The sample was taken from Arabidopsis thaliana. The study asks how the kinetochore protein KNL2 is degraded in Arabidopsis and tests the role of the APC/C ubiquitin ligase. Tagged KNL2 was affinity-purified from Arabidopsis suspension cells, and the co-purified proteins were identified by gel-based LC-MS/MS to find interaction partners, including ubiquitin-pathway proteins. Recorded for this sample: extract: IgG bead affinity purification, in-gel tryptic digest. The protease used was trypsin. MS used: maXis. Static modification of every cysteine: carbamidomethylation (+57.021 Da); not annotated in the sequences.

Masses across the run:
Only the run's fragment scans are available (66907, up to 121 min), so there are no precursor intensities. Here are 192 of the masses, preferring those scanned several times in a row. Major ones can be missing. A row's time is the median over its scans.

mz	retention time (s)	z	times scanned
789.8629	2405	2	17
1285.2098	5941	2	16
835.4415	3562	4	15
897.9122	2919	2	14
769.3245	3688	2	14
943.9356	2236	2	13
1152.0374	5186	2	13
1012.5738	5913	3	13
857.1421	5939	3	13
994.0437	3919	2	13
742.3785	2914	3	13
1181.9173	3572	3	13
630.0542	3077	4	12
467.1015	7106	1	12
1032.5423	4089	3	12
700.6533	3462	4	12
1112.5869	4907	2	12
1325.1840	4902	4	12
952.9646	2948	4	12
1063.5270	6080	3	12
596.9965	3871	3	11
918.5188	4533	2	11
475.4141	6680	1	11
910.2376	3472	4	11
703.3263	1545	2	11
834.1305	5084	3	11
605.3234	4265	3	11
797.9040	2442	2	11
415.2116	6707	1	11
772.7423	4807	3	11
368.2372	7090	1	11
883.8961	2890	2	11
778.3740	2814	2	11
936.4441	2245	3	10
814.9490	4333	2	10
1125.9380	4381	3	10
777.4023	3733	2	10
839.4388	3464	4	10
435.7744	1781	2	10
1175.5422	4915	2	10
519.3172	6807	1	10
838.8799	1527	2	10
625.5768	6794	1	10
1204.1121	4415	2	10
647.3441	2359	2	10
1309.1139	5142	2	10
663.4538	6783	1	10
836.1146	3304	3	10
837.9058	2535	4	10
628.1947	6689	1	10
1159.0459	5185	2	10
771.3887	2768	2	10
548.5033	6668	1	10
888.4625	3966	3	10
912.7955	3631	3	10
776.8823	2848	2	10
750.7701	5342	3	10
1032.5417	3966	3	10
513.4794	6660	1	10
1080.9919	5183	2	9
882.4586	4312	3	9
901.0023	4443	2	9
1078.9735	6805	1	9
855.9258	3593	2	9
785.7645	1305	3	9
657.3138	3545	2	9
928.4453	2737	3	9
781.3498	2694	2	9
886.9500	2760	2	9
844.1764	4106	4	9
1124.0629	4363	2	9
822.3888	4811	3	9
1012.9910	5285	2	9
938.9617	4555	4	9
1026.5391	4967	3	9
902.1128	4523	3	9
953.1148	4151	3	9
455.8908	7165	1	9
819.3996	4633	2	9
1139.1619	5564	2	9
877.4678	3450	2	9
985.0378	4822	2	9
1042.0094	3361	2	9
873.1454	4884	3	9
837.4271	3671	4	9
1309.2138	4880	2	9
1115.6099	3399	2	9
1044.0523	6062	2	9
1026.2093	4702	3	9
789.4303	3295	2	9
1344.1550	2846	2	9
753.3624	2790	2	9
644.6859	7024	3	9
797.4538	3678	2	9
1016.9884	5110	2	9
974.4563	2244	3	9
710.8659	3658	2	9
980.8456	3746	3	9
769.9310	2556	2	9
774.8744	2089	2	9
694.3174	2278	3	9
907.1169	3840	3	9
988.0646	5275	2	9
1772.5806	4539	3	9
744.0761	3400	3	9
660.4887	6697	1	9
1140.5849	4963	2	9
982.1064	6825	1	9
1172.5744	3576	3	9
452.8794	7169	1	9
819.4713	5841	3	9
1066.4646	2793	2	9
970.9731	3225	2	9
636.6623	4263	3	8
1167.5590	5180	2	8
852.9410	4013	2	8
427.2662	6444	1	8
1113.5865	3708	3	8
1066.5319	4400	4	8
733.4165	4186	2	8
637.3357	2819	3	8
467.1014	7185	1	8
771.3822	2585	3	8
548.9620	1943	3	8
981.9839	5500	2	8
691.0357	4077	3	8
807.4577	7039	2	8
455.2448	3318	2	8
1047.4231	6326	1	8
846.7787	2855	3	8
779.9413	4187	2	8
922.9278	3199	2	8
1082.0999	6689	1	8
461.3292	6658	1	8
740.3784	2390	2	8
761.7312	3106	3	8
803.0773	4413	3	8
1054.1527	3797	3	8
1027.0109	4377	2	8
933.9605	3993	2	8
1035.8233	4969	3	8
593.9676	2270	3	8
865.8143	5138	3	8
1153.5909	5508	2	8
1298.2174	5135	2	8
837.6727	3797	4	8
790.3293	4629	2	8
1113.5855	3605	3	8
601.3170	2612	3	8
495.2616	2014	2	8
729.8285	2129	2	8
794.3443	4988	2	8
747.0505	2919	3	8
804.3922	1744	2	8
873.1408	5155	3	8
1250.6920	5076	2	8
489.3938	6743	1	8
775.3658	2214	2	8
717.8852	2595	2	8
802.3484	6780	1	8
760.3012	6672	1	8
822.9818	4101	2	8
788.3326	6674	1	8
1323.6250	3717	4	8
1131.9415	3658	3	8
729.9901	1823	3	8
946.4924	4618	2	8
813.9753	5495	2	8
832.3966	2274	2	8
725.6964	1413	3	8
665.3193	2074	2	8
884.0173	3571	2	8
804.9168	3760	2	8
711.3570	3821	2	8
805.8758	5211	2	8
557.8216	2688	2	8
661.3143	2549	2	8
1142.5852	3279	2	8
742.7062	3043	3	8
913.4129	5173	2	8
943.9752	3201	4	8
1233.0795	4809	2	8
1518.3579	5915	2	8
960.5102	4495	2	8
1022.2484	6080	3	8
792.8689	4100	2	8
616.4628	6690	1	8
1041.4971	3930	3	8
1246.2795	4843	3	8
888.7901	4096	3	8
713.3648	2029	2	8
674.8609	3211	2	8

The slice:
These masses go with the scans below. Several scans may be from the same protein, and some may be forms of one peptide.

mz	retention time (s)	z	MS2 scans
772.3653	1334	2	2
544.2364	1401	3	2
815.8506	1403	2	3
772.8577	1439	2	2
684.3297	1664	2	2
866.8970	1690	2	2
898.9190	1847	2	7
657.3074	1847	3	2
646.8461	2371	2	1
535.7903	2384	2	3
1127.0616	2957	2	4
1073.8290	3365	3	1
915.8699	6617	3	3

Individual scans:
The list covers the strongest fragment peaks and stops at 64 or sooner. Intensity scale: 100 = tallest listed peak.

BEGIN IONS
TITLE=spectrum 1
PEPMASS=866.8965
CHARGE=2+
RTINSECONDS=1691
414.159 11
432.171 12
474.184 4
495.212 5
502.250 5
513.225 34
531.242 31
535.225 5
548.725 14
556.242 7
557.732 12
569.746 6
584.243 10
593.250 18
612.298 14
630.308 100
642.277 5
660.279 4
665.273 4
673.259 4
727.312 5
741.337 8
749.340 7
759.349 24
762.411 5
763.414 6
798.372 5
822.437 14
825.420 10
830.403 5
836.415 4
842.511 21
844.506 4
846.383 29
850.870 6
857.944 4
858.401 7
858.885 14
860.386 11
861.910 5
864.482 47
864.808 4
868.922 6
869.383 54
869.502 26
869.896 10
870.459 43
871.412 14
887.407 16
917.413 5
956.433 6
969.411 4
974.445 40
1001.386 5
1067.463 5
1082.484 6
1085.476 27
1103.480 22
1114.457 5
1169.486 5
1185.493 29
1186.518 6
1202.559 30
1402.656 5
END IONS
Top candidate: DSQTVVEGASEPPSDSK, probability 99%
Source protein: GDP-Man:Man(1)GlcNAc(2)-PP-Dol alpha-1,3-mannosyltransferase (AN1_LOCUS6924, A0A654EQE2)
Assignments: {"414.159": "b4-18", "432.171": "b4", "513.225": "b5-18", "531.242": "b5", "612.298": "b6-18", "630.308": "b6", "741.337": "b7-18", "759.349": "b7", "846.383": "y8", "887.407": "b9", "917.413": "y9", "956.433": "b10-18", "974.445": "b10", "1085.476": "b11-18", "1103.480": "b11", "1202.559": "y12", "1402.656": "y14"}

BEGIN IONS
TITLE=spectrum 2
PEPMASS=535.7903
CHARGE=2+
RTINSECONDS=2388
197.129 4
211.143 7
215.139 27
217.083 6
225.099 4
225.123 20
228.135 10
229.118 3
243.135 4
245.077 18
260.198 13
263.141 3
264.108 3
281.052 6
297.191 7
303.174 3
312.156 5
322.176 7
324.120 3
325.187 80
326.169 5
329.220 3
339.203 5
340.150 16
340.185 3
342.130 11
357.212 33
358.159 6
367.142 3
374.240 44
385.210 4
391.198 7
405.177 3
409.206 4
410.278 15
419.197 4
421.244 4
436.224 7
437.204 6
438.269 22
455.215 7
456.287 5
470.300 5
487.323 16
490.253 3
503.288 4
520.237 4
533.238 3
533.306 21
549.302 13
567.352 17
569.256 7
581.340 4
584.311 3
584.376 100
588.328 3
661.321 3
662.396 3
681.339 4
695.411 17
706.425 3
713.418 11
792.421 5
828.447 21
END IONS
Top candidate: ELDEPLNLK, probability 99%
Source protein: Calnexin homolog 1 (CNX1, P29402)
Assignments: {"211.143": "int. PL", "215.139": "a2", "217.083": "int. DE-28", "225.123": "b2-18", "228.135": "int. LN", "229.118": "int. LD", "243.135": "b2", "245.077": "int. DE", "260.198": "y2", "322.176": "int. EPL-18", "324.120": "int. DEP-18", "325.187": "int. PLN", "340.150": "b3-18", "340.185": "int. EPL", "342.130": "int. DEP", "357.212": "y6^2", "358.159": "b3", "374.240": "y3", "438.269": "int. PLNL", "455.215": "int. LDEP", "470.300": "y4-17", "487.323": "y4", "567.352": "y5-17", "584.376": "y5", "695.411": "y6-18", "713.418": "y6", "828.447": "y7"}

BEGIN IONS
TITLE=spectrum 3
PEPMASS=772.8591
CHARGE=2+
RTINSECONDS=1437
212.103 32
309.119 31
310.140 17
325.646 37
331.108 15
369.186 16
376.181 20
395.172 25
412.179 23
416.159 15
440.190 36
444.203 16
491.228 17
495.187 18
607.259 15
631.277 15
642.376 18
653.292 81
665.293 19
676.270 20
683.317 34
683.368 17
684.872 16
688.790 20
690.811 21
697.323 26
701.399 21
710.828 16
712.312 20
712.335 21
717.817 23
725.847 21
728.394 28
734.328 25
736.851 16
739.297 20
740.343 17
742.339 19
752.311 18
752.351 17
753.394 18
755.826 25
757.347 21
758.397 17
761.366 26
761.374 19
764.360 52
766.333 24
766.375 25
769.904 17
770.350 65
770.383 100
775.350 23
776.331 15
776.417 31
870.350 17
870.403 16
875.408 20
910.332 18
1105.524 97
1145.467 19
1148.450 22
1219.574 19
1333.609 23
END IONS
Top candidate: NPNNPQNLYNNN[Deamidated]K, probability 55% or NPNNPQNLYNN[Deamidated]NK, probability 35% or NPNNPQNLYN[Deamidated]NNK, probability 10%
Source protein: GDP-Man:Man(1)GlcNAc(2)-PP-Dol alpha-1,3-mannosyltransferase (AN1_LOCUS6924, A0A654EQE2)
Assignments (best match): {"212.103": "b2", "309.119": "b3-17", "376.181": "y3", "440.190": "b4", "653.292": "y5", "665.293": "b6", "764.360": "precursor-17^2", "766.375": "y6", "875.408": "b8-17", "1105.524": "y9", "1219.574": "y10", "1333.609": "y11"}

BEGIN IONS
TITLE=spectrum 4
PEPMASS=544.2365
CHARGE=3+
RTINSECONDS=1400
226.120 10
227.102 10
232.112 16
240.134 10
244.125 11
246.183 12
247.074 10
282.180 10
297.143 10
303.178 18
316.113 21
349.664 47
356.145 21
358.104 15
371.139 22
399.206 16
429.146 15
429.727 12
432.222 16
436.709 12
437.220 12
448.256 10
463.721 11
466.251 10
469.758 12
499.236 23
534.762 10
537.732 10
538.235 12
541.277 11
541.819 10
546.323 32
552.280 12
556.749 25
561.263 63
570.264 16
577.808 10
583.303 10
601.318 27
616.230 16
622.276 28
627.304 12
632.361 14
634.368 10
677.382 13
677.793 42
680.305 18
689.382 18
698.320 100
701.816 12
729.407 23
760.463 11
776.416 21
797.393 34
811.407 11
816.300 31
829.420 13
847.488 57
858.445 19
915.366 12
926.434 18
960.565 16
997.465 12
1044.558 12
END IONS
Top candidate: QMQMDAEVHEEQR, probability 99%
Source protein: At2g44200/F6E13.34 (At2g44200, O64855)
Assignments: {"232.112": "a2", "247.074": "int. MD", "303.178": "y2", "316.113": "int. DAE", "349.664": "y5^2", "371.139": "b3-17", "399.206": "y6^2", "432.222": "y3", "463.721": "y7^2", "499.236": "y8^2", "538.235": "precursor-18^3", "556.749": "y9^2", "561.263": "y4", "616.230": "b5-18", "622.276": "y10^2", "677.793": "y11-17^2", "680.305": "y5-18", "698.320": "y5", "797.393": "y6", "816.300": "b7-18", "915.366": "b8-18", "926.434": "y7", "997.465": "y8"}

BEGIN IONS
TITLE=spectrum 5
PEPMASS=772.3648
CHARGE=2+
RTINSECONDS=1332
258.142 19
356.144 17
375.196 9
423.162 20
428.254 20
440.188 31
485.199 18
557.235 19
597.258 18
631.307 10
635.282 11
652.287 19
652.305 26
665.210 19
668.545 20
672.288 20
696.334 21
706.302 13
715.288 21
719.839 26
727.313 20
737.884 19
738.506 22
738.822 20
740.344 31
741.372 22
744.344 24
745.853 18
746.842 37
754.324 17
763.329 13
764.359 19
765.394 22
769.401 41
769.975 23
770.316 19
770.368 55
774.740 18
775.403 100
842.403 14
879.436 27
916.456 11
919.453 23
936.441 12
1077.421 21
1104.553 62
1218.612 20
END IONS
Top candidate: NPNNPQNLYNNNK, probability 90%
Source protein: GDP-Man:Man(1)GlcNAc(2)-PP-Dol alpha-1,3-mannosyltransferase (AN1_LOCUS6924, A0A654EQE2)
Assignments: {"375.196": "y3", "423.162": "b4-17", "440.188": "b4", "635.282": "y5-17", "652.305": "y5", "765.394": "y6", "879.436": "y7", "1104.553": "y9"}

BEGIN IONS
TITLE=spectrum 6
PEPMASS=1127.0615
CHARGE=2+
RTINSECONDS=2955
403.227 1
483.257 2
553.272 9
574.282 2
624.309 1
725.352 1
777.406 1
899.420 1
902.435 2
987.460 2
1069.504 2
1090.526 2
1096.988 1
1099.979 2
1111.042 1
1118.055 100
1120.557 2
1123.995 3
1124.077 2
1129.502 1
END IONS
Top candidate: no reliable match

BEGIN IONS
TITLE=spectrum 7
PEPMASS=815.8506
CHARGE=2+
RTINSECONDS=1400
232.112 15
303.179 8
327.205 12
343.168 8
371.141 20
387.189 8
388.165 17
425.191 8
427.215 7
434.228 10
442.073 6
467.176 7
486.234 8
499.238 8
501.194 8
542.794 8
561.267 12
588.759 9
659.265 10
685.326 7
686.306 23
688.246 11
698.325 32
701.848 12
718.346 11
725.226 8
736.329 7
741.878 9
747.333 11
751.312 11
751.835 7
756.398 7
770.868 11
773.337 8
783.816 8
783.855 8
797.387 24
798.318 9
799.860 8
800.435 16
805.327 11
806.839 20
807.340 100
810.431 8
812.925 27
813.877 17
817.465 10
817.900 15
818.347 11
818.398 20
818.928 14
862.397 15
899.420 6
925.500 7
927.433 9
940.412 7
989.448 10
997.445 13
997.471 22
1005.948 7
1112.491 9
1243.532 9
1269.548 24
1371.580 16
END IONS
Same neutral mass as scan 4, at another charge and at about the same time. Recurring here: that scan's y2, y4, y5, y6, y8 and y8^2.
Top candidate: QMQMDAEVHEEQR, probability 99%
Source protein: At2g44200/F6E13.34 (At2g44200, O64855)
Assignments: {"232.112": "a2", "303.179": "y2", "371.141": "b3-17", "388.165": "b3", "499.238": "y8^2", "501.194": "b4-18", "561.267": "y4", "686.306": "y11^2", "688.246": "b6-17", "698.325": "y5", "751.835": "y12^2", "797.387": "y6", "806.839": "precursor-18^2", "807.340": "precursor-17^2", "997.471": "y8", "1112.491": "y9", "1243.532": "y10", "1371.580": "y11"}

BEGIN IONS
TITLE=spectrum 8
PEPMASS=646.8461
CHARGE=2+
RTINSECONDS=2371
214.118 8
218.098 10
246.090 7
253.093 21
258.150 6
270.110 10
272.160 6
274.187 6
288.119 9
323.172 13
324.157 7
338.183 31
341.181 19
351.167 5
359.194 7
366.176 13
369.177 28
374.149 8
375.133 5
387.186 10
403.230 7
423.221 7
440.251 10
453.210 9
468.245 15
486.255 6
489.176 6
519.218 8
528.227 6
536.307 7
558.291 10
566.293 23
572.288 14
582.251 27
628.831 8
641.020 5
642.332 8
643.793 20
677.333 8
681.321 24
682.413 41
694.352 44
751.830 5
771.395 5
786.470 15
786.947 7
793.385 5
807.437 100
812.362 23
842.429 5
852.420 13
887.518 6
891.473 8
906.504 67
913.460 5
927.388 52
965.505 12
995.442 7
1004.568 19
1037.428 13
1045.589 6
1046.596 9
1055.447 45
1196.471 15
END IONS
Top candidate: EGTVVLQYEVR, probability 99%
Source protein: Calnexin homolog 1 (CNX1, P29402)
Assignments: {"270.110": "b3-18", "274.187": "y2", "288.119": "b3", "359.194": "a4", "369.177": "b4-18", "387.186": "b4", "403.230": "y3", "468.245": "b5-18", "486.255": "b5", "566.293": "y4", "694.352": "y5", "807.437": "y6", "906.504": "y7"}

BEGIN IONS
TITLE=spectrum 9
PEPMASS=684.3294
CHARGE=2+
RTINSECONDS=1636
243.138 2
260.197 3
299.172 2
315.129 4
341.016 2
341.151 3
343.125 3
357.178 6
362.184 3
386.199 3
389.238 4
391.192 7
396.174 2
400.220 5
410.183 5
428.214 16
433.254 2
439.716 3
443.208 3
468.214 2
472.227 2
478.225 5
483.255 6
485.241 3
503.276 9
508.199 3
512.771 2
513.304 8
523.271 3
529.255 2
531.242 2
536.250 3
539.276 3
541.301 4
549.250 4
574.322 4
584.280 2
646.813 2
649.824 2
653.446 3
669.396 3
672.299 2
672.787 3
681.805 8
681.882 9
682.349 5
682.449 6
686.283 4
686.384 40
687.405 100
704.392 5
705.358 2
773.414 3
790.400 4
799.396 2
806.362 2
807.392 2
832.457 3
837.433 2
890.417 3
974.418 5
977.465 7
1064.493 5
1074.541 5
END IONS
Top candidate: GFVSSGQNLSESR, probability 90%
Source protein: Pumilio homolog 1 (APUM1, Q9ZW07)
Assignments: {"391.192": "b4", "478.225": "b5", "646.813": "y12-18^2", "705.358": "y6", "890.417": "y8", "977.465": "b10", "1064.493": "y10"}

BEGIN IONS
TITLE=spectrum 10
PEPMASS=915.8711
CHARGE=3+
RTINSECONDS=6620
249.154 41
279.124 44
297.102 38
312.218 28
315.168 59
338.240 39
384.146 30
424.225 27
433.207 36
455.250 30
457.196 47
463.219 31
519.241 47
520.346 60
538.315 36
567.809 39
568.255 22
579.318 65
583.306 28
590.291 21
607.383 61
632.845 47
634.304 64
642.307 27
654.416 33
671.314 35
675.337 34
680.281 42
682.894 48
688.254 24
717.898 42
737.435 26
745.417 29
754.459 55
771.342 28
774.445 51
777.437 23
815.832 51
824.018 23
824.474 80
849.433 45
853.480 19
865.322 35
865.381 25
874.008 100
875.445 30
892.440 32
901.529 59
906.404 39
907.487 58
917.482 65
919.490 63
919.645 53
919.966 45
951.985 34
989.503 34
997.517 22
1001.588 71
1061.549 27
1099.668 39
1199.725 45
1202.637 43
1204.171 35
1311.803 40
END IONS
Top candidate: AEQQPNLTIGVLVAIVVVFFSLFLK, probability 90%
Source protein: Calnexin homolog 1 (CNX1, P29402)
Assignments: {"457.196": "b4", "520.346": "y4", "607.383": "y5", "737.435": "y6-17", "754.459": "y6", "901.529": "y7", "1099.668": "y9", "1311.803": "y11"}

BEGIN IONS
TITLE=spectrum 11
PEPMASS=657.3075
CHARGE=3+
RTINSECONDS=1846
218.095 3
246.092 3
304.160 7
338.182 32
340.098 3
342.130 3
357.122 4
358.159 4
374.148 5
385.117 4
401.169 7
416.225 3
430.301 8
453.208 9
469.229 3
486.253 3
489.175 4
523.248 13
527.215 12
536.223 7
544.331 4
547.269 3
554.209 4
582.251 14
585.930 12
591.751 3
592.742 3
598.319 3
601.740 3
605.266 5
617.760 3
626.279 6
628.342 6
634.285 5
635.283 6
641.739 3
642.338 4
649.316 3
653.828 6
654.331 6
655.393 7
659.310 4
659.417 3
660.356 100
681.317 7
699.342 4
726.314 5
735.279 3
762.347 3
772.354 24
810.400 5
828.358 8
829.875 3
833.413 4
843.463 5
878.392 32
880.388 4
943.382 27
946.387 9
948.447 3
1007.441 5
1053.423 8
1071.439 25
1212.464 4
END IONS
Top candidate: TIPDPEDKKPEDWDER, probability 90%
Source protein: Calnexin homolog 1 (CNX1, P29402) (or a close relative)
Assignments: {"304.160": "y2", "585.930": "y14^3", "605.266": "y4", "659.310": "y10^2", "772.354": "y12^2", "829.875": "y13^2", "878.392": "y14^2", "946.387": "y7"}

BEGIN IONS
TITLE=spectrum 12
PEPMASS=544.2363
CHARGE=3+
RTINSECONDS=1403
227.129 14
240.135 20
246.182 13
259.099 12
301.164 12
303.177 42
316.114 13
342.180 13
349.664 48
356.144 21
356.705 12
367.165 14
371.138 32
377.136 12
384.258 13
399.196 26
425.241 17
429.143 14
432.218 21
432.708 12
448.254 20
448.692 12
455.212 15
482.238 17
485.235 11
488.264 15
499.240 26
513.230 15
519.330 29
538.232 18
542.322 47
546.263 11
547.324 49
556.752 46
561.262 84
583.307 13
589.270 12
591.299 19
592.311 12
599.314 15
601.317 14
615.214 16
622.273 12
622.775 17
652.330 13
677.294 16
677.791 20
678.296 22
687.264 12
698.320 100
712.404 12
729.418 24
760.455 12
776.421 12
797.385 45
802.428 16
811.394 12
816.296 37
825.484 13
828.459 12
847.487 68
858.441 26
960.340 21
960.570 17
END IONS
Same neutral mass as scan 7, in a different charge state and at about the same time. Shared peaks include that scan's y2, y4, y5, y6 and y8^2.
Top candidate: QMQMDAEVHEEQR, probability 99%
Source protein: At2g44200/F6E13.34 (At2g44200, O64855)
Assignments: {"303.177": "y2", "316.114": "int. DAE", "349.664": "y5^2", "371.138": "b3-17", "399.196": "y6^2", "432.218": "y3", "455.212": "y7-17^2", "499.240": "y8^2", "538.232": "precursor-18^3", "556.752": "y9^2", "561.262": "y4", "622.273": "y10^2", "622.775": "y10^2 isotope", "677.294": "y11-18^2", "677.791": "y11-17^2", "678.296": "y11-17^2 isotope", "687.264": "b6-18", "698.320": "y5", "797.385": "y6", "816.296": "b7-18"}

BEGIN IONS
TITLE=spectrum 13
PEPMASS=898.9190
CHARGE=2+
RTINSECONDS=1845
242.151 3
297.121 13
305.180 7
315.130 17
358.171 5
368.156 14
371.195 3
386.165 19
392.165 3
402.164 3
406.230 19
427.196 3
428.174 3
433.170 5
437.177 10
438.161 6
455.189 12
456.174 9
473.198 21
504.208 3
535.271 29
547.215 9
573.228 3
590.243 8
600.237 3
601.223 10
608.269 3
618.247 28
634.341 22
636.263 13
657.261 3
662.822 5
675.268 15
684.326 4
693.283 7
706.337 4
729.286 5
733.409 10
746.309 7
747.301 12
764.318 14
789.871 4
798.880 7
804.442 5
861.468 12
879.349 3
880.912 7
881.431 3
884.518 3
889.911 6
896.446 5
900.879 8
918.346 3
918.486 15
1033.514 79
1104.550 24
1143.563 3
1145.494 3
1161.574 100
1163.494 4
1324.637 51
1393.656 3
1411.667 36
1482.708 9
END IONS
Top candidate: no reliable match

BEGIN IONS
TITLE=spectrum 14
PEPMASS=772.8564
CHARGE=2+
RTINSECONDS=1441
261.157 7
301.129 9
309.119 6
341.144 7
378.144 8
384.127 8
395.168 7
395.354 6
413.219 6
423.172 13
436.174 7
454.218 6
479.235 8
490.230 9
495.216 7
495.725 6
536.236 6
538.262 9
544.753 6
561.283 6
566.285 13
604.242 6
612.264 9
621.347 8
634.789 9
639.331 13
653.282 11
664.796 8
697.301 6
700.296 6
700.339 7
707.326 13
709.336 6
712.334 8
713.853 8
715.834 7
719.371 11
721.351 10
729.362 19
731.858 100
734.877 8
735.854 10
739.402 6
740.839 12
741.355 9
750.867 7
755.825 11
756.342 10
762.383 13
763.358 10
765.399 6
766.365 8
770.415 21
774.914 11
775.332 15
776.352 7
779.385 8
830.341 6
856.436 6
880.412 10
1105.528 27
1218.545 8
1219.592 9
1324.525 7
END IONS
Against scan 5, the neutral mass is about 0.98 Da heavier. Moved by the same mass: that scan's y5 to 653.282, y6 to 766.365, y7 to 880.412, y9 to 1105.528.
Top candidate: NPNNPQNLYNN[Deamidated]NK, probability 55% or NPNNPQNLYN[Deamidated]NNK, probability 30% or NPNNPQNLYNNN[Deamidated]K, probability 10%
Source protein: GDP-Man:Man(1)GlcNAc(2)-PP-Dol alpha-1,3-mannosyltransferase (AN1_LOCUS6924, A0A654EQE2)
Assignments (best match): {"261.157": "y2", "309.119": "b3-17", "490.230": "y4", "544.753": "y9-17^2", "653.282": "y5", "707.326": "y12-17^2", "715.834": "y12^2", "766.365": "y6", "880.412": "y7", "1105.528": "y9", "1219.592": "y10"}

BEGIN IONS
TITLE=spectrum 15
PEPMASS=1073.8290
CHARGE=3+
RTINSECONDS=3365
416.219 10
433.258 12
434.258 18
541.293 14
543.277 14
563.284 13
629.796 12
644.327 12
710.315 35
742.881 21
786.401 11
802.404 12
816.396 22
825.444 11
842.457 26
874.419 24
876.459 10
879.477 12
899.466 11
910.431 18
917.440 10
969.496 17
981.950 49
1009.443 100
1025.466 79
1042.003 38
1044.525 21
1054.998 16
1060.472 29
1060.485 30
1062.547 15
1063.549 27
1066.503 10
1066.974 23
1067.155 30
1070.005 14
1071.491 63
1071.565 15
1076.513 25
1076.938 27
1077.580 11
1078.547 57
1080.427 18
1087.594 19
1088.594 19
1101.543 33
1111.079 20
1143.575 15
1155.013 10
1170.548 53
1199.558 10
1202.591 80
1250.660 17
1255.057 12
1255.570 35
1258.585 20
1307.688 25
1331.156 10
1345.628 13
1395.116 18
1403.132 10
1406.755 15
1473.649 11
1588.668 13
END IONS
Top candidate: YLRPQEAGWTPQGFDSESPYSIM[Oxidation]FGPDK, probability 90%
Source protein: Calnexin homolog 1 (CNX1, P29402)
Assignments: {"416.219": "y4", "433.258": "b3", "563.284": "y5", "710.315": "y6", "816.396": "b14^2", "910.431": "y8", "917.440": "b16^2", "981.950": "b17^2", "1009.443": "y18^2", "1025.466": "b18^2", "1101.543": "b9", "1170.548": "y10", "1202.591": "b10", "1255.570": "b22^2", "1473.649": "y13", "1588.668": "y14"}

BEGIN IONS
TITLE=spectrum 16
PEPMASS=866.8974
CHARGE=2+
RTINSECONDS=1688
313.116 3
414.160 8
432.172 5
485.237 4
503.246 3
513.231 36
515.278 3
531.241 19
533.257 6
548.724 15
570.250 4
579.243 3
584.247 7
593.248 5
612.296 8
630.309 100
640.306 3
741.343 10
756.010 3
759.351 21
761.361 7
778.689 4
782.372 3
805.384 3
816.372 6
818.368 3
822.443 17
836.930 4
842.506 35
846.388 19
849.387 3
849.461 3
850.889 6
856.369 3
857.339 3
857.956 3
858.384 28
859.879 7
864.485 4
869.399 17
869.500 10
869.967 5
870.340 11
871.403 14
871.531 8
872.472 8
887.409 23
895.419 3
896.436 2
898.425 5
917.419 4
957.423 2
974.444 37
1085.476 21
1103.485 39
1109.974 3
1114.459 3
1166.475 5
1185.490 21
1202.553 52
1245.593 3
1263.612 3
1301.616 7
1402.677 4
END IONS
Same precursor as scan 1 and at about the same time. The peaks in common include that scan's b7, b9, b10, b11, y8, y9, y12 and y14.
Top candidate: DSQTVVEGASEPPSDSK, probability 99%
Source protein: GDP-Man:Man(1)GlcNAc(2)-PP-Dol alpha-1,3-mannosyltransferase (AN1_LOCUS6924, A0A654EQE2)
Assignments: {"313.116": "b3-18", "414.160": "b4-18", "432.172": "b4", "503.246": "a5", "513.231": "b5-18", "531.241": "b5", "533.257": "y5", "612.296": "b6-18", "630.309": "b6", "741.343": "b7-18", "759.351": "b7", "816.372": "b8", "846.388": "y8", "858.384": "precursor-17^2", "869.399": "b9-18", "887.409": "b9", "917.419": "y9", "957.423": "b10-17", "974.444": "b10", "1085.476": "b11-18", "1103.485": "b11", "1202.553": "y12", "1301.616": "y13", "1402.677": "y14"}

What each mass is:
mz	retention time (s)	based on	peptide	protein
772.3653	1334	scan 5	NPNNPQNLYNNNK	GDP-Man:Man(1)GlcNAc(2)-PP-Dol alpha-1,3-mannosyltransferase (A0A654EQE2)
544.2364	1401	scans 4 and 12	QMQMDAEVHEEQR	At2g44200/F6E13.34 (O64855)
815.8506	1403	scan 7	QMQMDAEVHEEQR	At2g44200/F6E13.34 (O64855)
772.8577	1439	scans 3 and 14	NPNNPQNLYNN[Deamidated]NK (site uncertain)	GDP-Man:Man(1)GlcNAc(2)-PP-Dol alpha-1,3-mannosyltransferase (A0A654EQE2)
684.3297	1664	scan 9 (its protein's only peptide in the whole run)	GFVSSGQNLSESR	APUM1 (rests on one peptide)
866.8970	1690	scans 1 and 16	DSQTVVEGASEPPSDSK	GDP-Man:Man(1)GlcNAc(2)-PP-Dol alpha-1,3-mannosyltransferase (A0A654EQE2)
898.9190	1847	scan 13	no label	-
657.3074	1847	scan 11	TIPDPEDKKPEDWDER	CNX1 (or a close relative)
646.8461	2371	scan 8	EGTVVLQYEVR	CNX1
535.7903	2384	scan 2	ELDEPLNLK	CNX1
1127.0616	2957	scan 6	no label	-
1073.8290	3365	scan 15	YLRPQEAGWTPQGFDSESPYSIM[Oxidation]FGPDK	CNX1
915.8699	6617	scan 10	AEQQPNLTIGVLVAIVVVFFSLFLK	CNX1

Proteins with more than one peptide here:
- Scans 1, 3, 5, 14 and 16: 2 peptides of GDP-Man:Man(1)GlcNAc(2)-PP-Dol alpha-1,3-mannosyltransferase (AN1_LOCUS6924, A0A654EQE2). These scans cover residues 73-85 and 275-291 of its 1015 residues.
- Scans 2, 8, 10, 11 and 15: 5 peptides of Calnexin homolog 1 (CNX1, P29402). These scans cover residues 82-101, 115-142, 222-237 and 459-483 of its 530 residues. 1 of the peptides could also come from a close relative.